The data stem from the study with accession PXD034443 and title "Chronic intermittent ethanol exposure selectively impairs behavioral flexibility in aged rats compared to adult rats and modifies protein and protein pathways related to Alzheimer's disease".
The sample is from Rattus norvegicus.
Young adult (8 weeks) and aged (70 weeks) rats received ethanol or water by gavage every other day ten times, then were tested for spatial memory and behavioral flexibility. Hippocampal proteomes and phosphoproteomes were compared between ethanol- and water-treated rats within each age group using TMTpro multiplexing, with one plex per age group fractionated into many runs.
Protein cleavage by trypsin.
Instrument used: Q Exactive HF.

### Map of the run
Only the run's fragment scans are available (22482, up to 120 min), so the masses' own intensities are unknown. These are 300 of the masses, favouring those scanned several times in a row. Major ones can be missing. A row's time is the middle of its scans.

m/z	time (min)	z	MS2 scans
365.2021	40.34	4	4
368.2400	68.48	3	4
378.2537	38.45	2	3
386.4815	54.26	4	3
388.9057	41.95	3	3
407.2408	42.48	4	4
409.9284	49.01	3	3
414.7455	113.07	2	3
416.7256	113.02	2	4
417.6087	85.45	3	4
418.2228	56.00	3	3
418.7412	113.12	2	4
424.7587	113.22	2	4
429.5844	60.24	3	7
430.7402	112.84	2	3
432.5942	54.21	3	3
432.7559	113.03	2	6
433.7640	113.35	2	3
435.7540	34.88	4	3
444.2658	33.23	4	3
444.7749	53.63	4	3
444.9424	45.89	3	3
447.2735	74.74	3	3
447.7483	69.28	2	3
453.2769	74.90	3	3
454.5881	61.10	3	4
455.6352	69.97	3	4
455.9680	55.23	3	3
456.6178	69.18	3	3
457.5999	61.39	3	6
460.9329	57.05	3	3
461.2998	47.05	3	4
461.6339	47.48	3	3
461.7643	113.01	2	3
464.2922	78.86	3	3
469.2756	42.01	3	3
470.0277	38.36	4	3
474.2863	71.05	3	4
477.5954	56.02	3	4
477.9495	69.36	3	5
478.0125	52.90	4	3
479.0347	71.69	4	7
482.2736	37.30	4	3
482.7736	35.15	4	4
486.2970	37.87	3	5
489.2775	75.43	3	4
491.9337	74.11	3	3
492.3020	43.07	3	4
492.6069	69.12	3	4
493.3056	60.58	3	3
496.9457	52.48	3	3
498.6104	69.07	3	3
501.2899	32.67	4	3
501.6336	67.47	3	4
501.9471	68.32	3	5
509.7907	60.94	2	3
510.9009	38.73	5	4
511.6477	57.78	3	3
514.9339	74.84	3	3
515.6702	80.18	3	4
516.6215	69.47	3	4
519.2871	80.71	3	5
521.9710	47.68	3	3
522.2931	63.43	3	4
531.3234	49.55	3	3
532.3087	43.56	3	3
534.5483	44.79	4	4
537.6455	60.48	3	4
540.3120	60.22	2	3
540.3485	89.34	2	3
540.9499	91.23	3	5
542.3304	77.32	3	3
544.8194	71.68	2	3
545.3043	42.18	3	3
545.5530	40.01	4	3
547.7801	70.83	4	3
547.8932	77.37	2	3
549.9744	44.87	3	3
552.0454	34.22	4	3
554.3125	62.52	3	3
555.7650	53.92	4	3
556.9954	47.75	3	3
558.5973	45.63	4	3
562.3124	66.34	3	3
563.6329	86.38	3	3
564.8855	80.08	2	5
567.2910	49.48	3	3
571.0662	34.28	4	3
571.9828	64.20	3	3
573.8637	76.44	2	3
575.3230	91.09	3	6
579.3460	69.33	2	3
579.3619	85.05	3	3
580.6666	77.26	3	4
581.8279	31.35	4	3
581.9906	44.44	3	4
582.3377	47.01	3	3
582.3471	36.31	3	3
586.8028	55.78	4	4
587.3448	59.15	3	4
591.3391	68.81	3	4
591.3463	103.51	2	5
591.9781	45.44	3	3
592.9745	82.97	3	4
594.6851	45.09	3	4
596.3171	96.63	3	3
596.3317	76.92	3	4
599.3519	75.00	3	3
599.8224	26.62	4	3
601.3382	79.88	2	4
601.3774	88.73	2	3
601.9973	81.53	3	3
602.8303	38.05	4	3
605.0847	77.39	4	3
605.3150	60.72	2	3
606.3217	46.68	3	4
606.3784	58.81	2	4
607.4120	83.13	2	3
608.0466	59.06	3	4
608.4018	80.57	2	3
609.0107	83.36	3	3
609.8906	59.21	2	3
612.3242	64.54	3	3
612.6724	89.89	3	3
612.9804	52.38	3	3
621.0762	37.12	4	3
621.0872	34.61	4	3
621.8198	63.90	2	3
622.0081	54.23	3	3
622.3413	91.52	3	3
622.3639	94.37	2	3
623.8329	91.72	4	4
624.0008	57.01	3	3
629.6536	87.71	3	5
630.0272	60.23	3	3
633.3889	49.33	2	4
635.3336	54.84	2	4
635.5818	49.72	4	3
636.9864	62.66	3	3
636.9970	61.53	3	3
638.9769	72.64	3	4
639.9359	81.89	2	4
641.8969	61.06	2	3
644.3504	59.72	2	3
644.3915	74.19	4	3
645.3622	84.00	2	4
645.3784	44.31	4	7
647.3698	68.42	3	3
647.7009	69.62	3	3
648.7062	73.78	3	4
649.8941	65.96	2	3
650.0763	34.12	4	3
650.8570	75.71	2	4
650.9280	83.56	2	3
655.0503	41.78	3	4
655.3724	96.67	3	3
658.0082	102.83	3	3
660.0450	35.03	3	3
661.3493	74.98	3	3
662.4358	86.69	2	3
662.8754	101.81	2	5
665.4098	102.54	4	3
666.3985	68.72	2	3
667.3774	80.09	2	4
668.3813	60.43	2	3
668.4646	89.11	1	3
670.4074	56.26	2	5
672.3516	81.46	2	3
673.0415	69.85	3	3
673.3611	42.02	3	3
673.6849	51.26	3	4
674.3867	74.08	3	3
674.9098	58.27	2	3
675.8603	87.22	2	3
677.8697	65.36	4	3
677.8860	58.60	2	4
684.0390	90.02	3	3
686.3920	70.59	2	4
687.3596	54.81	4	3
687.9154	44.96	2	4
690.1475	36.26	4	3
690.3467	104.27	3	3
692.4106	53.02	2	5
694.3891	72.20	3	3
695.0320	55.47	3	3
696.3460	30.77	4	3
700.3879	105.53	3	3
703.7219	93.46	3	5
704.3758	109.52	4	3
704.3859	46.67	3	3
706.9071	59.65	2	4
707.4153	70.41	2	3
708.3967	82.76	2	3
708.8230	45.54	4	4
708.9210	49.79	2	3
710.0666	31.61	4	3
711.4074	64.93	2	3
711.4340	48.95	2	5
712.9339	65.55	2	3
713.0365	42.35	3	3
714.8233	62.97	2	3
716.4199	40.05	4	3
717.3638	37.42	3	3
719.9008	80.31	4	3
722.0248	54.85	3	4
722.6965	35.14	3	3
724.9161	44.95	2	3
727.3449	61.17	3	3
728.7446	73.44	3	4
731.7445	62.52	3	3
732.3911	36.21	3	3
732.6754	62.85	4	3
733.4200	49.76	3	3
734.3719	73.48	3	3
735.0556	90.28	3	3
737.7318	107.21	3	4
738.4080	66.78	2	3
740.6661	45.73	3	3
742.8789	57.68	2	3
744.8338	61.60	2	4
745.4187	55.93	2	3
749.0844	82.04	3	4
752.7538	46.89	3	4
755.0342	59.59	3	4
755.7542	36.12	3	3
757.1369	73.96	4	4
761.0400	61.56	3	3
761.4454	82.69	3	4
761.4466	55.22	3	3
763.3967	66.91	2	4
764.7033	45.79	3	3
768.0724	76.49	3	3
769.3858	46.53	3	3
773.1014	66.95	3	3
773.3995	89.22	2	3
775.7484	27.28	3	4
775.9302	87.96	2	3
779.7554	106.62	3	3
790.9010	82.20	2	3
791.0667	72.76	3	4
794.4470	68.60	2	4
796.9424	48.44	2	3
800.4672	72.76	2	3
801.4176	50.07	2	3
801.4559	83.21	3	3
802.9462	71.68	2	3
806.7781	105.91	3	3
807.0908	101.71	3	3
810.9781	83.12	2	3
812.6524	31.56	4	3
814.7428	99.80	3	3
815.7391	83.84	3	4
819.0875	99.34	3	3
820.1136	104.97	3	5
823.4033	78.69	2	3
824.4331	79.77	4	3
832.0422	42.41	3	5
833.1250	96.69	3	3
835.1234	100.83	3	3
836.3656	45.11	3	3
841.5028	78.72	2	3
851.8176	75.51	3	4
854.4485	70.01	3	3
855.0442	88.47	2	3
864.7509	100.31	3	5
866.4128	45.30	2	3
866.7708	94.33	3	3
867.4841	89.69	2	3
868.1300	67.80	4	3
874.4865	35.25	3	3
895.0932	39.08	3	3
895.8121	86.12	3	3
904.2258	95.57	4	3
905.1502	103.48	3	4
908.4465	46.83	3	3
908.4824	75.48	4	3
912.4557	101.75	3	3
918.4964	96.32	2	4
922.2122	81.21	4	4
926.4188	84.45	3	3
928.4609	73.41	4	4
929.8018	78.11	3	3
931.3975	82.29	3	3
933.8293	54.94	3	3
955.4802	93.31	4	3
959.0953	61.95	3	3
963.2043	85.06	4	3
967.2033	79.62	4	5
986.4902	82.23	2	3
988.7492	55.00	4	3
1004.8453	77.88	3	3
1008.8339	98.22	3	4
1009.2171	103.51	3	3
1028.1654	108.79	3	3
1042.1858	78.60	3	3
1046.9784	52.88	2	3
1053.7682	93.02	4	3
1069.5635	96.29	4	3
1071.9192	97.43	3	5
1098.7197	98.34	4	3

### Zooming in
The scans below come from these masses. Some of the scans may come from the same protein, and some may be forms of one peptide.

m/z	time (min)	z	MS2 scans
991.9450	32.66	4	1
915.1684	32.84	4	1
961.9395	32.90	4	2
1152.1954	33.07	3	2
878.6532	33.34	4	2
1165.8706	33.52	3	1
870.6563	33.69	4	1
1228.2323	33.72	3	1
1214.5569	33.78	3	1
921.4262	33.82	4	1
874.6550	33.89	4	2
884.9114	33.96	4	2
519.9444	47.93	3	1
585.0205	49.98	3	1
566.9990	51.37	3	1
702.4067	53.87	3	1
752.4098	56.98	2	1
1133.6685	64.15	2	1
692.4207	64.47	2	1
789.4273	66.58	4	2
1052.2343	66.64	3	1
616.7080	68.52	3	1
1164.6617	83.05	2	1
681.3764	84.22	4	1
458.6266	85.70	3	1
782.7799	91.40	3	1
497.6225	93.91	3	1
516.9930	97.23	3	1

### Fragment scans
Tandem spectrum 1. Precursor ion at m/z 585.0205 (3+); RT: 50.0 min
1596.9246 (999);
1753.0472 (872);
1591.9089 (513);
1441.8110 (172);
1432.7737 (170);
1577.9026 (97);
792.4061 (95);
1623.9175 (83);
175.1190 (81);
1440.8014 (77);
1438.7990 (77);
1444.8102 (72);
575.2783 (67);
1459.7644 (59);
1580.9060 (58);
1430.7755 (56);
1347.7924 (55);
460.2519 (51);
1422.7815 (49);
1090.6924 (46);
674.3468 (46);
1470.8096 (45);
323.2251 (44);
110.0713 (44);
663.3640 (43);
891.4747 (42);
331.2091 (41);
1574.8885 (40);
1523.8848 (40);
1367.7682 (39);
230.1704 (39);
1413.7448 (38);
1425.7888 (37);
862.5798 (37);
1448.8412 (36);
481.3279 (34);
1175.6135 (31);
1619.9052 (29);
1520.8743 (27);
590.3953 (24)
Labelled peaks: 1753.0472 is parent+, 792.4061 is b4+, 175.1190 is y1+, 1347.7924 is y9+, 1090.6924 is y7+, 663.3640 is b3+, 891.4747 is b5+, 862.5798 is y5+, 481.3279 is y6++, 590.3953 is y2-NH3+
Putative peptide: [TMTpro]-TQEEVAALK[TMTpro]R - 90%
Protein: ELKS/Rab6-interacting/CAST family member 1 (Erc1, Q811U3)

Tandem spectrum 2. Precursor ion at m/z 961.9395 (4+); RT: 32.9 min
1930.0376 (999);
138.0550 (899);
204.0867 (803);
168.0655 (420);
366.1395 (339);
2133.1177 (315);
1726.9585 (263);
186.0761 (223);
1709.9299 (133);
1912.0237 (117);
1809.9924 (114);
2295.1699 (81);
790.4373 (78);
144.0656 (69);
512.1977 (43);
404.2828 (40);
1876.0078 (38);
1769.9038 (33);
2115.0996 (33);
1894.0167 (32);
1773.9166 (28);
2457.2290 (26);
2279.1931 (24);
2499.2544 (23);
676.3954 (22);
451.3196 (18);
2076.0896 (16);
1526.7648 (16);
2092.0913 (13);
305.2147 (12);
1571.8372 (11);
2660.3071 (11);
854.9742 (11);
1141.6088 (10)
Labelled peaks: 1930.0376 is Y1+, 138.0550 is HexNAc fragment, 204.0867 is HexNAc, 168.0655 is HexNAc-2H2O, 366.1395 is HexHexNAc, 2133.1177 is Y2+, 1726.9585 is Y0+, 186.0761 is HexNAc-H2O, 2295.1699 is Y3+, 790.4373 is b5+, 144.0656 is HexNAc fragment, 512.1977 is HexHexNAcFuc, 404.2828 is b1+, 2457.2290 is Y4+, 2279.1931 is Y2+Fuc+, 676.3954 is b4+, 451.3196 is y1+, 2076.0896 is Y1+Fuc+, 305.2147 is intact tag
Putative peptide: [TMTpro]-VSGQNPTSSNK[TMTpro] plus an N-glycan near 2118 Da; its composition is open - 90%
Protein: Thy-1 membrane glycoprotein (Thy1, P01830)

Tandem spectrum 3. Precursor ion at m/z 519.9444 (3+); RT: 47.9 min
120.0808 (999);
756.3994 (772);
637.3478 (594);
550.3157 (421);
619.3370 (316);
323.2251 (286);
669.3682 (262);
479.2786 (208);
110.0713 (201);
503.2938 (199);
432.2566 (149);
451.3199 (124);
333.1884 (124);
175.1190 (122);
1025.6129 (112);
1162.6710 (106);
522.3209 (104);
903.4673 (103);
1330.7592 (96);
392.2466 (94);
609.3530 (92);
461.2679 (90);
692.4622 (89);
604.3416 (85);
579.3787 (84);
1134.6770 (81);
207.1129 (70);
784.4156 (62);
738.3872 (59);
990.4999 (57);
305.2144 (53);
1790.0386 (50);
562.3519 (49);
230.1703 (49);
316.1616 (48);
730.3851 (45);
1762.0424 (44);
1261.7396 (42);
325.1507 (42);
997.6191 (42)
Labelled peaks: 120.0808 is imm F, 756.3994 is y8-H2O+, 637.3478 is b4+, 550.3157 is b3+, 619.3370 is b4-H2O+, 669.3682 is y7-H2O+, 479.2786 is b2+, 503.2938 is y5+, 432.2566 is y4+, 333.1884 is y3+, 175.1190 is y1+, 522.3209 is a3+, 903.4673 is y9-H2O+, 392.2466 is b1+, 609.3530 is a4+, 461.2679 is b2-H2O+, 604.3416 is y6+, 784.4156 is b5+, 990.4999 is y10-H2O+, 305.2144 is intact tag, 316.1616 is y3-NH3+
Putative peptide: [TMTpro]-SSASFST[Dehydrated]TAVSAR - 65% / [TMTpro]-SSASFS[Dehydrated]TTAVSAR - 20%
The site of the modification is ambiguous.
Protein: Syntaxin-binding protein 1 (Stxbp1, P61765)

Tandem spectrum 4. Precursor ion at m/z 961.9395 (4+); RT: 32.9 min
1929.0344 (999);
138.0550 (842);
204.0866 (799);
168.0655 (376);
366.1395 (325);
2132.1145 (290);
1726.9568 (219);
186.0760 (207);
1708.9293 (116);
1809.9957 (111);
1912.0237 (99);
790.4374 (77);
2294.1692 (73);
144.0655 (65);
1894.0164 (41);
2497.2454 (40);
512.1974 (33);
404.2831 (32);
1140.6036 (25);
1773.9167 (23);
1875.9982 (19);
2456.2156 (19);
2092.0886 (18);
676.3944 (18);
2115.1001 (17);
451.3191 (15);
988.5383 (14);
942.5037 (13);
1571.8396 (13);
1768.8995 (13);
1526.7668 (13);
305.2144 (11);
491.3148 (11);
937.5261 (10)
Labelled peaks: nothing assigned
Putative peptide: unidentified

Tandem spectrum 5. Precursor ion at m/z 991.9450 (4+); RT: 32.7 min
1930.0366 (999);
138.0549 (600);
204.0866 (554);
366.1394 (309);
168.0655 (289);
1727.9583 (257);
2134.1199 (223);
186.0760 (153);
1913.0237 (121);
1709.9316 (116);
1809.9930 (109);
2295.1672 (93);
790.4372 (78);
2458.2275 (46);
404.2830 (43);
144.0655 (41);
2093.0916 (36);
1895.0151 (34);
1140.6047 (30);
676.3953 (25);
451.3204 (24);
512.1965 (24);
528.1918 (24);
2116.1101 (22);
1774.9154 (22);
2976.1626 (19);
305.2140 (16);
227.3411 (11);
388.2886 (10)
Labelled peaks: 1930.0366 is Y1+, 138.0549 is HexNAc fragment, 204.0866 is HexNAc, 366.1394 is HexHexNAc, 168.0655 is HexNAc-2H2O, 186.0760 is HexNAc-H2O, 2295.1672 is Y3+, 790.4372 is b5+, 404.2830 is b1+, 144.0655 is HexNAc fragment, 676.3953 is b4+, 451.3204 is y1+, 528.1918 is Hex2HexNAc, 305.2140 is intact tag
Putative peptide: [TMTpro]-VSGQNPTSSNK[TMTpro] plus an N-glycan near 2238 Da; its composition is open - 90%
Protein: Thy-1 membrane glycoprotein (Thy1, P01830)

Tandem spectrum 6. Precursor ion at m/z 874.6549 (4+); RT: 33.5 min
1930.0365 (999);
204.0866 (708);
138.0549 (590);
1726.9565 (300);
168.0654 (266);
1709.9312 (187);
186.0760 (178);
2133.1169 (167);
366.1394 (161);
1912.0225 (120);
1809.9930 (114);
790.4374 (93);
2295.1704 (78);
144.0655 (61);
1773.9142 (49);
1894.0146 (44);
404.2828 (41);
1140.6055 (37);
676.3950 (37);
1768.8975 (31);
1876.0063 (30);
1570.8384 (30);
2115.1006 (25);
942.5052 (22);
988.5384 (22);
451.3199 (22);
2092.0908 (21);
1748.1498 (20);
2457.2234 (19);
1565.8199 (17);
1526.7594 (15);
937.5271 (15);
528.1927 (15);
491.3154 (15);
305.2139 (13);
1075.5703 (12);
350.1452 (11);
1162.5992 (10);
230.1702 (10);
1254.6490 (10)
Labelled peaks: 1930.0365 is Y1+, 204.0866 is HexNAc, 138.0549 is HexNAc fragment, 1726.9565 is Y0+, 168.0654 is HexNAc-2H2O, 186.0760 is HexNAc-H2O, 2133.1169 is Y2+, 366.1394 is HexHexNAc, 790.4374 is b5+, 2295.1704 is Y3+, 144.0655 is HexNAc fragment, 404.2828 is b1+, 676.3950 is b4+, 988.5384 is b7+, 451.3199 is y1+, 2457.2234 is Y4+, 937.5271 is y6+, 528.1927 is Hex2HexNAc, 491.3154 is b2+, 305.2139 is intact tag, 1075.5703 is b8+, 1162.5992 is b9+
Putative peptide: [TMTpro]-VSGQNPTSSNK[TMTpro] carrying about 1769 Da of N-glycan of unsettled composition - 90%
Protein: Thy-1 membrane glycoprotein (Thy1, P01830)

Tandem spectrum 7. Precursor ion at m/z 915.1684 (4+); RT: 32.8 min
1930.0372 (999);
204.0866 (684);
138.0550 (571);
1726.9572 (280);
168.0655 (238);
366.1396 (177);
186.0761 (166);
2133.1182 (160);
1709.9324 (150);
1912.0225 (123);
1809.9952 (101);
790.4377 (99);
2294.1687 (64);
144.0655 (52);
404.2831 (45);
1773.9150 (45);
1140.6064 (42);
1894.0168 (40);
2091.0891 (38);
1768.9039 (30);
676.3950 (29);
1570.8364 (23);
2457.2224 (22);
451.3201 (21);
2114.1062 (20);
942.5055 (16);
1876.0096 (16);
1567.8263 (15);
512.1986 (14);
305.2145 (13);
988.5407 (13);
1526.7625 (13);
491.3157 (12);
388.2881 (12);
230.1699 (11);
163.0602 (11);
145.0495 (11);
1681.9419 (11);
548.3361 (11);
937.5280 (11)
Labelled peaks: 1930.0372 is Y1+, 204.0866 is HexNAc, 138.0550 is HexNAc fragment, 1726.9572 is Y0+, 168.0655 is HexNAc-2H2O, 366.1396 is HexHexNAc, 186.0761 is HexNAc-H2O, 2133.1182 is Y2+, 790.4377 is b5+, 144.0655 is HexNAc fragment, 404.2831 is b1+, 676.3950 is b4+, 2457.2224 is Y4+, 451.3201 is y1+, 512.1986 is HexHexNAcFuc, 305.2145 is intact tag, 988.5407 is b7+, 491.3157 is b2+, 548.3361 is b3+, 937.5280 is y6+
Putative peptide: [TMTpro]-VSGQNPTSSN[Glycan:HexNAc4Hex6Fuc1]K[TMTpro] - 90%
Protein: Thy-1 membrane glycoprotein (Thy1, P01830)

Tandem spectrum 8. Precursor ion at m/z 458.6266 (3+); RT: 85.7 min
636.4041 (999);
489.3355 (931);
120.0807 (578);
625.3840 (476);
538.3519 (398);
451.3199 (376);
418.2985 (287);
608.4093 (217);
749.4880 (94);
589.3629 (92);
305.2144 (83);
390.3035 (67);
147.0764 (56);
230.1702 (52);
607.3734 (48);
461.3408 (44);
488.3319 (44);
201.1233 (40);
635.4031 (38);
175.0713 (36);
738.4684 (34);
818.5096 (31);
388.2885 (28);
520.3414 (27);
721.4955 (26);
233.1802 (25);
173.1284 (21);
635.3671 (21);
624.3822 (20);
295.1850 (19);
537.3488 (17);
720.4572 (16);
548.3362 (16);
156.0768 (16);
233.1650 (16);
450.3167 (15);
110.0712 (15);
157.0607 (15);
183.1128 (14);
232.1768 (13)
Labelled peaks: 636.4041 is b3+, 489.3355 is b2+, 120.0807 is imm F, 625.3840 is y3+, 538.3519 is y2+, 451.3199 is y1+, 418.2985 is b1+, 608.4093 is a3+, 749.4880 is b4+, 305.2144 is intact tag, 390.3035 is a1+, 147.0764 is internal SS-CO, 607.3734 is y3-H2O+, 461.3408 is a2+, 201.1233 is internal LS, 175.0713 is internal SS, 738.4684 is y4+, 818.5096 is b5-H2O+, 520.3414 is y2-H2O+, 721.4955 is a4+, 173.1284 is internal LS-CO, 720.4572 is y4-H2O+, 157.0607 is internal SS-H2O, 183.1128 is internal LS-H2O
Putative peptide: [TMTpro]-LAFLSSK[TMTpro] - 99%
Protein: Opposite strand transcription unit to Stag3 (Castor2, A6J0K8)

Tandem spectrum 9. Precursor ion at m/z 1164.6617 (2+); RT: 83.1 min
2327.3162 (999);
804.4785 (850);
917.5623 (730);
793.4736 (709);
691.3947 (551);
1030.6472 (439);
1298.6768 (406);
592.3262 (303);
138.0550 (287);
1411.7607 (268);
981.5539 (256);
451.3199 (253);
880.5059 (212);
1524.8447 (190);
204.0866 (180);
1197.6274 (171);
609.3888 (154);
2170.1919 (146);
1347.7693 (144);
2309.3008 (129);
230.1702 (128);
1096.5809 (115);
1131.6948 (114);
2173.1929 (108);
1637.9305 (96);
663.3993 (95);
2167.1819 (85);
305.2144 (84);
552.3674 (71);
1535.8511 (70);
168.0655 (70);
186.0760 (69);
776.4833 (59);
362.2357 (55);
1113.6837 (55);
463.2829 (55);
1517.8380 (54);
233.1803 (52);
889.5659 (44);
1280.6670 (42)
Labelled peaks: 804.4785 is b5+, 917.5623 is b6+, 793.4736 is y5+, 691.3947 is b4+, 1030.6472 is b7+, 1298.6768 is y10+, 592.3262 is b3+, 1411.7607 is y11+, 981.5539 is y7+, 451.3199 is y1+, 880.5059 is y6+, 1524.8447 is y12+, 1197.6274 is y9+, 609.3888 is y3+, 1347.7693 is b10+, 1096.5809 is y8+, 1131.6948 is b8+, 1637.9305 is y13+, 663.3993 is a4+, 305.2144 is intact tag, 552.3674 is y2+, 1535.8511 is b12+, 776.4833 is a5+, 362.2357 is b1+, 1113.6837 is b8-H2O+, 463.2829 is b2+, 1517.8380 is b12-H2O+, 889.5659 is a6+, 1280.6670 is y10-H2O+
Putative peptide: [TMTpro]-GTEVIIITTDTSPSGTK[TMTpro] - 99%
Protein: Ankyrin repeat domain-containing protein 34A (Ankrd34a, Q5BJT1)

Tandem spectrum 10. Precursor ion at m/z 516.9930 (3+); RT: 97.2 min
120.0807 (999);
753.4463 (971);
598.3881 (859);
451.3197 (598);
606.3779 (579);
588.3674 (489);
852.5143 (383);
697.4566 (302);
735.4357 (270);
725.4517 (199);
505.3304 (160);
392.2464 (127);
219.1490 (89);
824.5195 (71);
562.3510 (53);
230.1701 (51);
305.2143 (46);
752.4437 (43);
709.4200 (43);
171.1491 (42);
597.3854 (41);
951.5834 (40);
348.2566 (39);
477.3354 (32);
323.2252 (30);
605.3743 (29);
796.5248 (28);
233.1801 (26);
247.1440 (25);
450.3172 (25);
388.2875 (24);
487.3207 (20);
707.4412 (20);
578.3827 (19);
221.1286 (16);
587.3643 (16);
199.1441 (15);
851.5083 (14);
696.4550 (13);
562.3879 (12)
Labelled peaks: 120.0807 is imm F, 753.4463 is b4+, 598.3881 is y2+, 451.3197 is y1+, 606.3779 is b3+, 588.3674 is b3-H2O+, 852.5143 is b5+, 697.4566 is y3+, 735.4357 is b4-H2O+, 725.4517 is a4+, 505.3304 is b2+, 392.2464 is b1+, 219.1490 is internal FV-CO, 824.5195 is a5+, 305.2143 is intact tag, 171.1491 is internal VV-CO, 951.5834 is b6+, 477.3354 is a2+, 796.5248 is y4+, 247.1440 is internal FV, 487.3207 is b2-H2O+, 578.3827 is a3+, 199.1441 is internal VV
Putative peptide: [TMTpro]-SITFVVFK[TMTpro] - 99%
Protein: Carnitine O-palmitoyltransferase 1, liver isoform (Cpt1a, P32198)

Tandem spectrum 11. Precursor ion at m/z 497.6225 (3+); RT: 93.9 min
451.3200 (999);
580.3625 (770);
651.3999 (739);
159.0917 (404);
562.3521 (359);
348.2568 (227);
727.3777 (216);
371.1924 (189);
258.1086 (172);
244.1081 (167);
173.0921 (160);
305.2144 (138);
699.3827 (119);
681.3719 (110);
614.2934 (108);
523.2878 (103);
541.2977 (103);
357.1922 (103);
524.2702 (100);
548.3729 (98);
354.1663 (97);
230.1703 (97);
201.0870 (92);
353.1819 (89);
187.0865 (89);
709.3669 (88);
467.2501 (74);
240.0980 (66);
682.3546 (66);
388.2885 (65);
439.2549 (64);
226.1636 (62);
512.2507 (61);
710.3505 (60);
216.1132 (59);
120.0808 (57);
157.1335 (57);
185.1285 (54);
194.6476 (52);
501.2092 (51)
Labelled peaks: 451.3200 is y1+, 580.3625 is y2+, 651.3999 is y3+, 159.0917 is imm W, 562.3521 is y2-H2O+, 727.3777 is b6+, 371.1924 is b3+, 258.1086 is b2+, 244.1081 is internal GW, 173.0921 is internal AE-CO, 305.2144 is intact tag, 699.3827 is a6+, 523.2878 is b5-H2O+, 541.2977 is b5+, 357.1922 is internal LGW, 524.2702 is b5-NH3+, 354.1663 is b3-NH3+, 201.0870 is internal AE, 353.1819 is b3-H2O+, 709.3669 is b6-H2O+, 467.2501 is b4-NH3+, 240.0980 is b2-H2O+, 226.1636 is y1++, 710.3505 is b6-NH3+, 216.1132 is internal GW-CO, 157.1335 is internal LA-CO, 185.1285 is internal LA
Putative peptide: QELLGWLAEK[TMTpro] - 99%
Protein: Cytoskeleton-associated protein 5 (Ckap5, A0A8I6ALB1)

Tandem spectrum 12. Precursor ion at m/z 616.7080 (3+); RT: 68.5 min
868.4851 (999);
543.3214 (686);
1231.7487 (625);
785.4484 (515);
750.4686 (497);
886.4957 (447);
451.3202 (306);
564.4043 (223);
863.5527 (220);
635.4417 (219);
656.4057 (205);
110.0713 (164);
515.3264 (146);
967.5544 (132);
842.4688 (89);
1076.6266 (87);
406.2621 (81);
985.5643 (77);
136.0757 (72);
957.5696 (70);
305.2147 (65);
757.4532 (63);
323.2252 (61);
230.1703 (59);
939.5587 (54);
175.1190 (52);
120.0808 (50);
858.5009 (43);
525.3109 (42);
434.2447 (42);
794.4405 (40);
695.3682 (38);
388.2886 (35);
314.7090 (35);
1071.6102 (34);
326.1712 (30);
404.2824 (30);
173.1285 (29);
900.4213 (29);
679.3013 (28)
Labelled peaks: 868.4851 is b5-H2O+, 543.3214 is b2+, 785.4484 is b4+, 750.4686 is y4+, 886.4957 is b5+, 451.3202 is y1+, 564.4043 is y2+, 863.5527 is y5+, 635.4417 is y3+, 656.4057 is b3+, 110.0713 is imm H, 515.3264 is a2+, 967.5544 is b6-H2O+, 406.2621 is b1+, 985.5643 is b6+, 957.5696 is a6+, 305.2147 is intact tag, 757.4532 is a4+, 858.5009 is a5+, 525.3109 is b2-H2O+
Putative peptide: [TMTpro]-THIETVIN[Deamidated]ALK[TMTpro] - 99%
Protein: AP-2 complex subunit alpha-2 (Ap2a2, P18484)

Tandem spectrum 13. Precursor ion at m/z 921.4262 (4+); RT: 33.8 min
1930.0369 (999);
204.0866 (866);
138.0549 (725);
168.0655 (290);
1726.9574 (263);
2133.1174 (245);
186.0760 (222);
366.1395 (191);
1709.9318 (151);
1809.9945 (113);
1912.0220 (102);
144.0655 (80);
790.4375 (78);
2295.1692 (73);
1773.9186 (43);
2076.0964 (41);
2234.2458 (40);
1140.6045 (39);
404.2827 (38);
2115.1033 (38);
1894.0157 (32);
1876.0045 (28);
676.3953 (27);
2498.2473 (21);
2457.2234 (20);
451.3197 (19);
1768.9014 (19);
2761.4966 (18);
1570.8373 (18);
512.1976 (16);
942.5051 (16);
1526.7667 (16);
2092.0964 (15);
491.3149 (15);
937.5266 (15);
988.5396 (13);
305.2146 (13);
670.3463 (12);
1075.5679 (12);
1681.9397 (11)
Labelled peaks: 1930.0369 is Y1+, 204.0866 is HexNAc, 138.0549 is HexNAc fragment, 168.0655 is HexNAc-2H2O, 1726.9574 is Y0+, 2133.1174 is Y2+, 186.0760 is HexNAc-H2O, 366.1395 is HexHexNAc, 144.0655 is HexNAc fragment, 790.4375 is b5+, 2295.1692 is Y3+, 2076.0964 is Y1+Fuc+, 404.2827 is b1+, 676.3953 is b4+, 2457.2234 is Y4+, 451.3197 is y1+, 512.1976 is HexHexNAcFuc, 491.3149 is b2+, 937.5266 is y6+, 988.5396 is b7+, 305.2146 is intact tag, 1075.5679 is b8+
Putative peptide: [TMTpro]-VSGQNPTSSNK[TMTpro] with an N-glycan of about 1956 Da, composition not settled - 90%
Protein: Thy-1 membrane glycoprotein (Thy1, P01830)

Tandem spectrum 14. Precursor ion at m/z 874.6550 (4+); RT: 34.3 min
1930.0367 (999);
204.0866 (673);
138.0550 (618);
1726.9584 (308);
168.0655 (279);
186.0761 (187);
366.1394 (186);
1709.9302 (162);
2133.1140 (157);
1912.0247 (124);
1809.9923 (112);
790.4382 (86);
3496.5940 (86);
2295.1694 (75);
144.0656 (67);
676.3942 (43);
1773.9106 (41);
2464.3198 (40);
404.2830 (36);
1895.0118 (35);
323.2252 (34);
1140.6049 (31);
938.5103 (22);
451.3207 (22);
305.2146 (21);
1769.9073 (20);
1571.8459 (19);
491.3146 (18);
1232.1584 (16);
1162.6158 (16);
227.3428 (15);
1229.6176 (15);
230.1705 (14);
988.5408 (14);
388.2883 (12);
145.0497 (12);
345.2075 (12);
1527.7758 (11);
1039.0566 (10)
Labelled peaks: 1930.0367 is Y1+, 204.0866 is HexNAc, 138.0550 is HexNAc fragment, 1726.9584 is Y0+, 168.0655 is HexNAc-2H2O, 186.0761 is HexNAc-H2O, 366.1394 is HexHexNAc, 2133.1140 is Y2+, 790.4382 is b5+, 2295.1694 is Y3+, 144.0656 is HexNAc fragment, 676.3942 is b4+, 404.2830 is b1+, 451.3207 is y1+, 305.2146 is intact tag, 491.3146 is b2+, 988.5408 is b7+
Putative peptide: [TMTpro]-VSGQNPTSSNK[TMTpro], glycosylated (about 1769 Da of glycan, composition uncertain) - 90%
Protein: Thy-1 membrane glycoprotein (Thy1, P01830)

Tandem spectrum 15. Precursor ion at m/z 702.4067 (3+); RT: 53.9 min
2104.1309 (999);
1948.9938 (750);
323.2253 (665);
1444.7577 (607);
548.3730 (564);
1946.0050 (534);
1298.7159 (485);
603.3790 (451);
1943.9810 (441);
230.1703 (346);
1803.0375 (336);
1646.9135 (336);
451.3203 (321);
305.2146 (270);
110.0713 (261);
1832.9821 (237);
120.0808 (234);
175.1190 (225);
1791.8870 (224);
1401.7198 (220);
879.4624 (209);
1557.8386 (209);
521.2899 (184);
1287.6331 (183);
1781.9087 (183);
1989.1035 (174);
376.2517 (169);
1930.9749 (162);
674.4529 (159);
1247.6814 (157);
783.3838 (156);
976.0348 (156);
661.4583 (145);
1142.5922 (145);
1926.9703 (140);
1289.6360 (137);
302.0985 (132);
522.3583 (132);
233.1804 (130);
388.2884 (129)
Labelled peaks: 1444.7577 is b7+, 548.3730 is y2+, 451.3203 is y1+, 305.2146 is intact tag, 1557.8386 is b8+, 376.2517 is b1+, 783.3838 is b4+, 661.4583 is y3+
Putative peptide: [TMTpro]-AYEDK[TMTpro]NDIPK[TMTpro] - 99%
Protein: Lactoylglutathione lyase (Glo1, Q6P7Q4)

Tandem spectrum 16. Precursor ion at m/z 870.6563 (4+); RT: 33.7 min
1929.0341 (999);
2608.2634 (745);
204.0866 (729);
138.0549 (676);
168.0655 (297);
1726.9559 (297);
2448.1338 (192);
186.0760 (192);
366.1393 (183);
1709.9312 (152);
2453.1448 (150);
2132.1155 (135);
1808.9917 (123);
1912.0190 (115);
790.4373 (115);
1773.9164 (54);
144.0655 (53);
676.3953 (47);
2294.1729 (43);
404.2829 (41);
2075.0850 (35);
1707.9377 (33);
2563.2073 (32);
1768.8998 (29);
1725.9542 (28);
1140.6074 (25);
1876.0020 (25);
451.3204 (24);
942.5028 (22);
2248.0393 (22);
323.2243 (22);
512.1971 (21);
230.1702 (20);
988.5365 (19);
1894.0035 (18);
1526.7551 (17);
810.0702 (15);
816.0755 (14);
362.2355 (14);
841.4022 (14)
Labelled peaks: nothing assigned
Putative peptide: not identified

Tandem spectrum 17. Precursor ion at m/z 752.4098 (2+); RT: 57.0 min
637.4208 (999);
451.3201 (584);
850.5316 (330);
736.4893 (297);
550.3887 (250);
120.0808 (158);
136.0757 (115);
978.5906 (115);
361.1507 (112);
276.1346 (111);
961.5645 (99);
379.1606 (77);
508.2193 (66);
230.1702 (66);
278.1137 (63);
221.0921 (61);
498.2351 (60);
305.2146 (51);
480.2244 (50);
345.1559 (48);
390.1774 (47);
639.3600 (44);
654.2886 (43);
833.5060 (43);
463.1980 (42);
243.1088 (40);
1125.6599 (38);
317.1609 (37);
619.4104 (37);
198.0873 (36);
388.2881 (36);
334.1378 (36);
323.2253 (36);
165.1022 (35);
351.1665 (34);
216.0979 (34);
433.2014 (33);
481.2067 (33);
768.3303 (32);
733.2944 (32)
Labelled peaks: 637.4208 is y3+, 451.3201 is y1+, 850.5316 is y5+, 736.4893 is y4+, 550.3887 is y2+, 120.0808 is imm F, 136.0757 is imm Y, 978.5906 is y6+, 361.1507 is b4-H2O+, 276.1346 is internal FQ, 961.5645 is y6-NH3+, 379.1606 is b4+, 508.2193 is b5-H2O+, 278.1137 is b3+, 221.0921 is b2+, 305.2146 is intact tag, 390.1774 is internal FQN, 654.2886 is b6+, 833.5060 is y5-NH3+, 243.1088 is internal QN, 1125.6599 is y7+, 619.4104 is y3-H2O+, 198.0873 is internal GGT-H2O, 351.1665 is a4+, 216.0979 is internal GGT, 768.3303 is b7+
Putative peptide: YGGTFQNVSVK[TMTpro] - 99%
Protein: AP-2 complex subunit alpha-2 (Ap2a2, P18484)

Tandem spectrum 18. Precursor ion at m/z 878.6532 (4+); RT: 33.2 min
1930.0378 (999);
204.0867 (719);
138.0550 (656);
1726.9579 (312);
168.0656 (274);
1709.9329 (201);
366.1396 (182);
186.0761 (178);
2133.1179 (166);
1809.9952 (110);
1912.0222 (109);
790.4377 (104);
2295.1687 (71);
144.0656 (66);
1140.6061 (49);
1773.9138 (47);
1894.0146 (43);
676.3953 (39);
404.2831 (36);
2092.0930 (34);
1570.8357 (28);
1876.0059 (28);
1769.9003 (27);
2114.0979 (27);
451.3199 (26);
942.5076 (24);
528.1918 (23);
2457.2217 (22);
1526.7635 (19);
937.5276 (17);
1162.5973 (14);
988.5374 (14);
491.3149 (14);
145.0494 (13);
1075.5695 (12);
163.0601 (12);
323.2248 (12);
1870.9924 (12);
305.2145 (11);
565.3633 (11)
Labelled peaks: 1930.0378 is Y1+, 204.0867 is HexNAc, 138.0550 is HexNAc fragment, 1726.9579 is Y0+, 168.0656 is HexNAc-2H2O, 366.1396 is HexHexNAc, 186.0761 is HexNAc-H2O, 2133.1179 is Y2+, 790.4377 is b5+, 2295.1687 is Y3+, 144.0656 is HexNAc fragment, 676.3953 is b4+, 404.2831 is b1+, 451.3199 is y1+, 528.1918 is Hex2HexNAc, 2457.2217 is Y4+, 937.5276 is y6+, 1162.5973 is b9+, 988.5374 is b7+, 491.3149 is b2+, 1075.5695 is b8+, 305.2145 is intact tag, 565.3633 is y2+
Putative peptide: [TMTpro]-VSGQNPTSSN[Glycan:HexNAc4Hex6]K[TMTpro] - 90%
Protein: Thy-1 membrane glycoprotein (Thy1, P01830)

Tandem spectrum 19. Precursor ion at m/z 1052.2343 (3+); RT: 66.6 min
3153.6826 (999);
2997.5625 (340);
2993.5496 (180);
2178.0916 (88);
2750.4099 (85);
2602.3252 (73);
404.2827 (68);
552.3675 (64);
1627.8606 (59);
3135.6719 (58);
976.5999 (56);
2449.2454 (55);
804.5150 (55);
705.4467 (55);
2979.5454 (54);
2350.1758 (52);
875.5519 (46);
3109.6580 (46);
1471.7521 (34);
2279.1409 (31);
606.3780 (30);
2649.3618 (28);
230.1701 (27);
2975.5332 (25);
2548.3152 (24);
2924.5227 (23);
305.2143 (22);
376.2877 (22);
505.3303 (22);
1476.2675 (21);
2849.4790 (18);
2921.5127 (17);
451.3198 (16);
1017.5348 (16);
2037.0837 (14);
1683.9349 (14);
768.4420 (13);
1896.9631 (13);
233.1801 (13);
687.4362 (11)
Labelled peaks: 404.2827 is b1+, 552.3675 is y2+, 1627.8606 is y11+, 976.5999 is b7+, 804.5150 is b5+, 705.4467 is b4+, 875.5519 is b6+, 1471.7521 is y10+, 606.3780 is b3+, 305.2143 is intact tag, 376.2877 is a1+, 505.3303 is b2+, 451.3198 is y1+, 1683.9349 is b14+, 768.4420 is y4+, 1896.9631 is y14+, 687.4362 is b4-H2O+
Putative peptide: [TMTpro]-VTTVVATPGQGPDRPQEVSYTDTK[TMTpro] - 99%
Protein: Glycogen synthase kinase-3 beta (Gsk3b, P18266)

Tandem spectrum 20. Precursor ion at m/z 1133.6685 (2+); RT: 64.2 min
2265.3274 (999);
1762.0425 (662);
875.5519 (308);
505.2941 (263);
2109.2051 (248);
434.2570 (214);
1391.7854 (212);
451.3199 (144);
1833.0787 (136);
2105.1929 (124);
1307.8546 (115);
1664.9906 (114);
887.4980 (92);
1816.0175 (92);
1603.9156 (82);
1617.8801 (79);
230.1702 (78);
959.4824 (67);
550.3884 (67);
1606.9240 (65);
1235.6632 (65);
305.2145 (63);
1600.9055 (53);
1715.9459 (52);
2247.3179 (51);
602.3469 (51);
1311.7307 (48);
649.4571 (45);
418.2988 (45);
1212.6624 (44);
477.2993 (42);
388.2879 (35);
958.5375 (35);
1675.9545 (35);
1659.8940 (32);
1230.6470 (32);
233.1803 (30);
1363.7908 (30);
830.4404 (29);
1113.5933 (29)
Labelled peaks: 1762.0425 is y10+, 875.5519 is y5+, 505.2941 is b2+, 434.2570 is b1+, 1391.7854 is b7+, 451.3199 is y1+, 1833.0787 is y11+, 1307.8546 is y6+, 1664.9906 is y9+, 887.4980 is internal PPMEK[TMTpro], 1816.0175 is b11+, 1617.8801 is b9+, 959.4824 is b6+, 550.3884 is y2+, 305.2145 is intact tag, 602.3469 is b3+, 649.4571 is y3+, 477.2993 is a2+, 1363.7908 is a7+, 830.4404 is b5+
Putative peptide: [TMTpro]-EAPPMEK[TMTpro]PEVVK[TMTpro] - 99%
Protein: Small ribosomal subunit protein uS19 (Rps15, P62845)

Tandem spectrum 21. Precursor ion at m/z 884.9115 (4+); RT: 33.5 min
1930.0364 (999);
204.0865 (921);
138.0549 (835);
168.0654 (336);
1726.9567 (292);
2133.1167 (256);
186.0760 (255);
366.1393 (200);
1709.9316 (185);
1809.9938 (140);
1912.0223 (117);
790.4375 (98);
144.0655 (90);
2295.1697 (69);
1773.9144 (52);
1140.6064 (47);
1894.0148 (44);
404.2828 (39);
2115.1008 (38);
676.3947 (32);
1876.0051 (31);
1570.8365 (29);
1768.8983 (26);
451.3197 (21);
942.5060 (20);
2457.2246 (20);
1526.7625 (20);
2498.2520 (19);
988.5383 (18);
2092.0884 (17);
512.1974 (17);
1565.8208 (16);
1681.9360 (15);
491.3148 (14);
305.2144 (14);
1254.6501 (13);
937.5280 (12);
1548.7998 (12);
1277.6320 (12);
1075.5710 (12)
Labelled peaks: 1930.0364 is Y1+, 204.0865 is HexNAc, 138.0549 is HexNAc fragment, 168.0654 is HexNAc-2H2O, 1726.9567 is Y0+, 2133.1167 is Y2+, 186.0760 is HexNAc-H2O, 366.1393 is HexHexNAc, 790.4375 is b5+, 144.0655 is HexNAc fragment, 2295.1697 is Y3+, 404.2828 is b1+, 676.3947 is b4+, 451.3197 is y1+, 2457.2246 is Y4+, 988.5383 is b7+, 512.1974 is HexHexNAcFuc, 491.3148 is b2+, 305.2144 is intact tag, 937.5280 is y6+, 1075.5710 is b8+
Putative peptide: [TMTpro]-VSGQNPTSSN[Glycan:HexNAc5Hex4Fuc1]K[TMTpro] - 90%
Protein: Thy-1 membrane glycoprotein (Thy1, P01830)

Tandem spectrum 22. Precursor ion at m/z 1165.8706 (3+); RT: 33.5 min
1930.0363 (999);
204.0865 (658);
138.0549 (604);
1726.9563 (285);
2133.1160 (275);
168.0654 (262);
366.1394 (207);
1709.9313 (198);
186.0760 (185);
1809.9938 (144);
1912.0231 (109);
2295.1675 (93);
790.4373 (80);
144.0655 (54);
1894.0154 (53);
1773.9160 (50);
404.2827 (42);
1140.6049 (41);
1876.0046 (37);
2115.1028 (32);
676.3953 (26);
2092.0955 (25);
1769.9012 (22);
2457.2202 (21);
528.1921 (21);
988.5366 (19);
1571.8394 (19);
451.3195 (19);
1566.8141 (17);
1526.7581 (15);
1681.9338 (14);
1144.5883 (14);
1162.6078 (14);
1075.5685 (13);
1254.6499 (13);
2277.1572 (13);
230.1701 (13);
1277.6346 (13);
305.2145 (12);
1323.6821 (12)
Labelled peaks: 1930.0363 is Y1+, 204.0865 is HexNAc, 138.0549 is HexNAc fragment, 1726.9563 is Y0+, 2133.1160 is Y2+, 168.0654 is HexNAc-2H2O, 366.1394 is HexHexNAc, 186.0760 is HexNAc-H2O, 2295.1675 is Y3+, 790.4373 is b5+, 144.0655 is HexNAc fragment, 404.2827 is b1+, 676.3953 is b4+, 2457.2202 is Y4+, 528.1921 is Hex2HexNAc, 988.5366 is b7+, 451.3195 is y1+, 1144.5883 is b9-H2O+, 1162.6078 is b9+, 1075.5685 is b8+, 305.2145 is intact tag, 1323.6821 is y10+
Putative peptide: [TMTpro]-VSGQNPTSSNK[TMTpro] plus an N-glycan near 1769 Da; its composition is open - 90%
Protein: Thy-1 membrane glycoprotein (Thy1, P01830)

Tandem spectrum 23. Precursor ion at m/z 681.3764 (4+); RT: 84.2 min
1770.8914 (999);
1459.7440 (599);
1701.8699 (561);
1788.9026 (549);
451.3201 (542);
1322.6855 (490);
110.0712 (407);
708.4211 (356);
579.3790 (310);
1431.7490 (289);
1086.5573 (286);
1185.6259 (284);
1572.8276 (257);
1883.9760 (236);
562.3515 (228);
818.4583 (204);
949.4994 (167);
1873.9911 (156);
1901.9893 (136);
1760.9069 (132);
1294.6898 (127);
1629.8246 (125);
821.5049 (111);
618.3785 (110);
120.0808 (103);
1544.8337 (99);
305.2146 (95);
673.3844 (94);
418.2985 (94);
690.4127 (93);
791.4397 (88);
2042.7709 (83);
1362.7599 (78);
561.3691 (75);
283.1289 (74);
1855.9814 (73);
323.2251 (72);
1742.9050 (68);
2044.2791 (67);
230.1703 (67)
Labelled peaks: 1770.8914 is b13-H2O+, 1459.7440 is b10+, 1701.8699 is b12+, 1788.9026 is b13+, 451.3201 is y1+, 1322.6855 is b9+, 110.0712 is imm H, 708.4211 is y3+, 579.3790 is y2+, 1431.7490 is a10+, 1086.5573 is b7+, 1185.6259 is b8+, 1572.8276 is b11+, 1883.9760 is b14-H2O+, 562.3515 is y2-NH3+, 818.4583 is b5+, 949.4994 is b6+, 1873.9911 is a14+, 1901.9893 is b14+, 1760.9069 is a13+, 1294.6898 is a9+, 821.5049 is y4+, 618.3785 is b3+, 1544.8337 is a11+, 305.2146 is intact tag, 418.2985 is b1+, 690.4127 is y3-H2O+, 561.3691 is y2-H2O+
Putative peptide: [TMTpro]-LAEAEMHVHHLESLLEQK[TMTpro] - 99%
Protein: ELKS/Rab6-interacting/CAST family member 1 (Erc1, Q811U3)

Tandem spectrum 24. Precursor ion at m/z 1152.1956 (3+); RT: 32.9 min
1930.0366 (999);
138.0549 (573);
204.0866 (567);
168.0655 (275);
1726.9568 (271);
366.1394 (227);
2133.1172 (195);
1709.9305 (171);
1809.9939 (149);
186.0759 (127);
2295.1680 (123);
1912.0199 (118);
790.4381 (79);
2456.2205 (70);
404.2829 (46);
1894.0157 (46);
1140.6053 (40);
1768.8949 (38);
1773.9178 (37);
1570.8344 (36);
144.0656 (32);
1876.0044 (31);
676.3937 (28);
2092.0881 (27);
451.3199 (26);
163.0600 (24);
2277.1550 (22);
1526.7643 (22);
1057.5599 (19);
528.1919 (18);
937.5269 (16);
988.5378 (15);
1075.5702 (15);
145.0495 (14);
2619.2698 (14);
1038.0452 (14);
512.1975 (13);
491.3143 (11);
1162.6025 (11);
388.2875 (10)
Labelled peaks: 1930.0366 is Y1+, 138.0549 is HexNAc fragment, 204.0866 is HexNAc, 168.0655 is HexNAc-2H2O, 1726.9568 is Y0+, 366.1394 is HexHexNAc, 2133.1172 is Y2+, 186.0759 is HexNAc-H2O, 2295.1680 is Y3+, 790.4381 is b5+, 404.2829 is b1+, 144.0656 is HexNAc fragment, 676.3937 is b4+, 451.3199 is y1+, 1057.5599 is b8-H2O+, 528.1919 is Hex2HexNAc, 937.5269 is y6+, 988.5378 is b7+, 1075.5702 is b8+, 2619.2698 is Y5+, 512.1975 is HexHexNAcFuc, 491.3143 is b2+, 1162.6025 is b9+
Putative peptide: [TMTpro]-VSGQNPTSSN[Glycan:HexNAc3Hex6Fuc1]K[TMTpro] - 90%
Protein: Thy-1 membrane glycoprotein (Thy1, P01830)

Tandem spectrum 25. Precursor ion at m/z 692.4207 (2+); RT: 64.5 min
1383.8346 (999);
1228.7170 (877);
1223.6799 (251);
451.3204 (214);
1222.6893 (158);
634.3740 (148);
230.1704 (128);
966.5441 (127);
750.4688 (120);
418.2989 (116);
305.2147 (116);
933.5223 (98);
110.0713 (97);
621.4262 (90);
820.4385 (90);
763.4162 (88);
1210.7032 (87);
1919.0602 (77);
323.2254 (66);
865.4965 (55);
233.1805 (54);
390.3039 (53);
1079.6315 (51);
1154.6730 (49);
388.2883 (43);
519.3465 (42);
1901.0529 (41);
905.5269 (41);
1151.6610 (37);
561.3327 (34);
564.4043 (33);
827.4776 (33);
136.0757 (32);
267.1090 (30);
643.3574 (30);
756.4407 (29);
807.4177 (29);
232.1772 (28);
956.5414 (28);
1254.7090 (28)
Labelled peaks: 1383.8346 is parent+, 451.3204 is y1+, 634.3740 is b3+, 966.5441 is y6+, 750.4688 is y4+, 418.2989 is b1+, 305.2147 is intact tag, 933.5223 is b6+, 621.4262 is y3+, 820.4385 is b5+, 763.4162 is b4+, 865.4965 is y5+, 390.3039 is a1+, 519.3465 is b2+, 905.5269 is a6+, 564.4043 is y2+
Putative peptide: [TMTpro]-LTDEGLK[TMTpro] - 99%
Protein: F-box and leucine-rich repeat protein 17 (Fbxl17, A0ABK0KYW3)

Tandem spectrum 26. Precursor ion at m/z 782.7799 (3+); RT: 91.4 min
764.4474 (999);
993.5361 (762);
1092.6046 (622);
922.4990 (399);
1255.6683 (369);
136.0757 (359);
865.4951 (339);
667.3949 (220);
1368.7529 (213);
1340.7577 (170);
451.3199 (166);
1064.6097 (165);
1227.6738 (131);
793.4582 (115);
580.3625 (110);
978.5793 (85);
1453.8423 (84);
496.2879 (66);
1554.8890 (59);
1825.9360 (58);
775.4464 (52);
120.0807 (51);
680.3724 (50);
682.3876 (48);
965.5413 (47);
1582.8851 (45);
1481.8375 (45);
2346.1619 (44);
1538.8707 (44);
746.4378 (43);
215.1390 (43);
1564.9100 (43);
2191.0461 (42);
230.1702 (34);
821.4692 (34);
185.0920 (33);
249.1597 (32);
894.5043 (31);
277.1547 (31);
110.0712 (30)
Labelled peaks: 764.4474 is y4+, 993.5361 is b9+, 1092.6046 is b10+, 922.4990 is b8+, 1255.6683 is b11+, 136.0757 is imm Y, 865.4951 is y5+, 667.3949 is y3+, 1368.7529 is b12+, 1340.7577 is a12+, 451.3199 is y1+, 1064.6097 is a10+, 1227.6738 is a11+, 793.4582 is b7+, 580.3625 is y2+, 978.5793 is y6+, 1453.8423 is a13+, 496.2879 is b4+, 1554.8890 is a14+, 775.4464 is b7-H2O+, 680.3724 is b6+, 965.5413 is a9+, 1582.8851 is b14+, 1481.8375 is b13+, 746.4378 is y4-H2O+, 215.1390 is internal IT, 185.0920 is internal PS, 249.1597 is internal YL-CO, 894.5043 is a8+, 277.1547 is internal YL
Putative peptide: REPLPSLEAVYLITPSEK[TMTpro] - 99%
Protein: Syntaxin-binding protein 1 (Stxbp1, P61765)

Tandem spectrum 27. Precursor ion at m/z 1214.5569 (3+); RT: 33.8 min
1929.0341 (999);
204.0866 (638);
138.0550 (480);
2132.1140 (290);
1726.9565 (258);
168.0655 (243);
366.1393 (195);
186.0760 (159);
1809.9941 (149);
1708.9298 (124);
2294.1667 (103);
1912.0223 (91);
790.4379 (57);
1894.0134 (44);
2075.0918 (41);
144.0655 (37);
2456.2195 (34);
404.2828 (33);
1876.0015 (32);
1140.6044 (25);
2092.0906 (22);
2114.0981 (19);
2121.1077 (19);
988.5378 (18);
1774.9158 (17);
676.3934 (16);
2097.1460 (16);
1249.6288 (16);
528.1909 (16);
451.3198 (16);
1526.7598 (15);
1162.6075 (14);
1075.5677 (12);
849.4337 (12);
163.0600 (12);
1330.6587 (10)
Labelled peaks: nothing assigned
Putative peptide: unassigned

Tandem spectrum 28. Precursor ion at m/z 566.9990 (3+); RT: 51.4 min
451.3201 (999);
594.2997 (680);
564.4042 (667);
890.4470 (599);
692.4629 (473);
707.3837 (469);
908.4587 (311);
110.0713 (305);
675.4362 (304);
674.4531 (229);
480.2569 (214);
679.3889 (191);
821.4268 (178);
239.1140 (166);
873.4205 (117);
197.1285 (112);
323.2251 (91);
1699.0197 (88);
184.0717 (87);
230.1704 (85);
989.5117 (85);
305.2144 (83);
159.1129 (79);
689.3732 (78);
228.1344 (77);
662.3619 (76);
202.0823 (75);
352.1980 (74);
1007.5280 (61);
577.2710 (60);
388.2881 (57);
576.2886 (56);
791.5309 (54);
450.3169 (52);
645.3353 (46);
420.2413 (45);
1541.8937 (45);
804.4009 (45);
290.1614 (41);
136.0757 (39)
Labelled peaks: 451.3201 is y1+, 594.2997 is b5+, 564.4042 is y2+, 890.4470 is b8-H2O+, 692.4629 is y3+, 707.3837 is b6+, 908.4587 is b8+, 110.0713 is imm H, 675.4362 is y3-NH3+, 674.4531 is y3-H2O+, 480.2569 is b4+, 679.3889 is a6+, 821.4268 is b7+, 239.1140 is b2+, 184.0717 is internal NS-H2O, 989.5117 is b9-H2O+, 305.2144 is intact tag, 689.3732 is b6-H2O+, 228.1344 is internal NI, 202.0823 is internal NS, 352.1980 is b3+, 1007.5280 is b9+, 577.2710 is b5-NH3+, 576.2886 is b5-H2O+, 791.5309 is y4+, 804.4009 is b7-NH3+
Putative peptide: HTLQNINSVQLK[TMTpro] - 99%
Protein: Cytoskeleton-associated protein 5 (Ckap5, A0A8I6ALB1)

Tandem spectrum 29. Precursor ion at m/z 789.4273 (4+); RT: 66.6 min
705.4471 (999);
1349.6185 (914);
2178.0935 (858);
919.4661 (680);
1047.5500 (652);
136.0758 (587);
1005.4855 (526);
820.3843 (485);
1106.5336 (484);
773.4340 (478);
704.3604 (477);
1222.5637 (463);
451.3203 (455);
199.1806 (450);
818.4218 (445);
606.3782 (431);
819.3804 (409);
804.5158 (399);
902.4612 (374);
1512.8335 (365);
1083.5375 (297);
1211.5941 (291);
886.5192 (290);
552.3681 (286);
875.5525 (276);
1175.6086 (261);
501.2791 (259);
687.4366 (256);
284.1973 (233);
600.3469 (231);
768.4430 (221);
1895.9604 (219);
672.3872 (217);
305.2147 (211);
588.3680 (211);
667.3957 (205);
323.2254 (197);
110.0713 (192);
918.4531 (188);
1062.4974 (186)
Same neutral mass as scan 19, in a different charge state and at about the same time. The peaks in common include scan 19's b3+, b4+, b5+, b6+, y1+, y2+ and y4+.
Labelled peaks: 705.4471 is b4+, 136.0758 is imm Y, 451.3203 is y1+, 606.3782 is b3+, 804.5158 is b5+, 552.3681 is y2+, 875.5525 is b6+, 687.4366 is b4-H2O+, 768.4430 is y4+, 305.2147 is intact tag, 588.3680 is b3-H2O+, 667.3957 is y3+
Putative peptide: [TMTpro]-VTTVVATPGQGPDRPQEVSYTDTK[TMTpro] - 90%
Protein: Glycogen synthase kinase-3 beta (Gsk3b, P18266)

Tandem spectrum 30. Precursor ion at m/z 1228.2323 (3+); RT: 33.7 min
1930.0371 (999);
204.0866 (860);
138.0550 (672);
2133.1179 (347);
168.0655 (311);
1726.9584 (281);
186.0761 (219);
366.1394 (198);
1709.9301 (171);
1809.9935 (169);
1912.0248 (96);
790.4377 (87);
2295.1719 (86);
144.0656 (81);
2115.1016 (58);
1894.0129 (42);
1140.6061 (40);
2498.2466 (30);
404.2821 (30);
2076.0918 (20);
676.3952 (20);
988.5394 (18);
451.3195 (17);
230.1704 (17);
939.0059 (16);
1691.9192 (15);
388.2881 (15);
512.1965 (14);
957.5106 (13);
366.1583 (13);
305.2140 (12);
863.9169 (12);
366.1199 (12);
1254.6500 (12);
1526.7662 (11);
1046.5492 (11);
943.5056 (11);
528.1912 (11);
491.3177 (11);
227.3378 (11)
Labelled peaks: 1930.0371 is Y1+, 204.0866 is HexNAc, 138.0550 is HexNAc fragment, 2133.1179 is Y2+, 168.0655 is HexNAc-2H2O, 1726.9584 is Y0+, 186.0761 is HexNAc-H2O, 366.1394 is HexHexNAc, 790.4377 is b5+, 2295.1719 is Y3+, 144.0656 is HexNAc fragment, 404.2821 is b1+, 2076.0918 is Y1+Fuc+, 676.3952 is b4+, 988.5394 is b7+, 451.3195 is y1+, 512.1965 is HexHexNAcFuc, 305.2140 is intact tag, 528.1912 is Hex2HexNAc, 491.3177 is b2+
Putative peptide: [TMTpro]-VSGQNPTSSNK[TMTpro] plus an N-glycan near 1956 Da; its composition is open - 90%
Protein: Thy-1 membrane glycoprotein (Thy1, P01830)

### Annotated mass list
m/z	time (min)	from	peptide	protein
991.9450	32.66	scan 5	[TMTpro]-VSGQNPTSSNK[TMTpro], glycosylated (about 2238 Da of glycan, composition uncertain)	Thy1
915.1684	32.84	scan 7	[TMTpro]-VSGQNPTSSN[Glycan:HexNAc4Hex6Fuc1]K[TMTpro]	Thy1
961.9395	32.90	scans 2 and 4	[TMTpro]-VSGQNPTSSNK[TMTpro], glycosylated (about 2118 Da of glycan, composition uncertain)	Thy1
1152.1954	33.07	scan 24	[TMTpro]-VSGQNPTSSN[Glycan:HexNAc3Hex6Fuc1]K[TMTpro]	Thy1
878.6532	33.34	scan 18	[TMTpro]-VSGQNPTSSN[Glycan:HexNAc4Hex6]K[TMTpro]	Thy1
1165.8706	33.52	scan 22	[TMTpro]-VSGQNPTSSNK[TMTpro] with an N-glycan of about 1769 Da, composition not settled	Thy1
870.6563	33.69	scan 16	unknown	-
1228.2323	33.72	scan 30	[TMTpro]-VSGQNPTSSNK[TMTpro], glycosylated (about 1956 Da of glycan, composition uncertain)	Thy1
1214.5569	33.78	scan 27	unknown	-
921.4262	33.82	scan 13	[TMTpro]-VSGQNPTSSNK[TMTpro] carrying about 1956 Da of N-glycan of unsettled composition	Thy1
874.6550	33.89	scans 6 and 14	[TMTpro]-VSGQNPTSSNK[TMTpro] with an N-glycan of about 1769 Da, composition not settled	Thy1
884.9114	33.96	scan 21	[TMTpro]-VSGQNPTSSN[Glycan:HexNAc5Hex4Fuc1]K[TMTpro]	Thy1
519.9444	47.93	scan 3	[TMTpro]-SSASFST[Dehydrated]TAVSAR (site uncertain)	Stxbp1
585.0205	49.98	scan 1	[TMTpro]-TQEEVAALK[TMTpro]R	Erc1
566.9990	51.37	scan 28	HTLQNINSVQLK[TMTpro]	Ckap5
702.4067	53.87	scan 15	[TMTpro]-AYEDK[TMTpro]NDIPK[TMTpro]	Glo1
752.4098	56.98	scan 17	YGGTFQNVSVK[TMTpro]	Ap2a2
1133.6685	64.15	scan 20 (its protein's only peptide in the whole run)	[TMTpro]-EAPPMEK[TMTpro]PEVVK[TMTpro]	Rps15 (rests on one peptide)
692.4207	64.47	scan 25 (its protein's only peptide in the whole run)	[TMTpro]-LTDEGLK[TMTpro]	Fbxl17 (rests on one peptide)
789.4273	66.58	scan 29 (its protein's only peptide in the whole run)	[TMTpro]-VTTVVATPGQGPDRPQEVSYTDTK[TMTpro]	Gsk3b (rests on one peptide)
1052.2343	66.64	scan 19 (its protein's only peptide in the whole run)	[TMTpro]-VTTVVATPGQGPDRPQEVSYTDTK[TMTpro]	Gsk3b (rests on one peptide)
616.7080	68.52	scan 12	[TMTpro]-THIETVIN[Deamidated]ALK[TMTpro]	Ap2a2
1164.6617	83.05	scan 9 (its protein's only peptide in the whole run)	[TMTpro]-GTEVIIITTDTSPSGTK[TMTpro]	Ankrd34a (rests on one peptide)
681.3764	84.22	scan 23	[TMTpro]-LAEAEMHVHHLESLLEQK[TMTpro]	Erc1
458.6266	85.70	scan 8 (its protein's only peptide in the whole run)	[TMTpro]-LAFLSSK[TMTpro]	Castor2 (rests on one peptide)
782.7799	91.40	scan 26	REPLPSLEAVYLITPSEK[TMTpro]	Stxbp1
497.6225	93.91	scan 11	QELLGWLAEK[TMTpro]	Ckap5
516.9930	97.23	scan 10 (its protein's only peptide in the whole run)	[TMTpro]-SITFVVFK[TMTpro]	Cpt1a (rests on one peptide)

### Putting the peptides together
- Scans 1 and 23: 2 peptides of ELKS/Rab6-interacting/CAST family member 1 (Erc1, Q811U3). These scans cover residues 336-353 and 886-895 of its 948 residues.
- Scans 3 and 26: 2 peptides of Syntaxin-binding protein 1 (Stxbp1, P61765). These scans cover residues 65-82 and 506-518 of its 594 residues.
- Scans 11 and 28: 2 peptides of Cytoskeleton-associated protein 5 (Ckap5, A0A8I6ALB1). These scans cover residues 201-212 and 996-1005 of its 2040 residues.
- Scans 12 and 17: 2 peptides of AP-2 complex subunit alpha-2 (Ap2a2, P18484). These scans cover residues 367-377 and 807-817 of its 938 residues.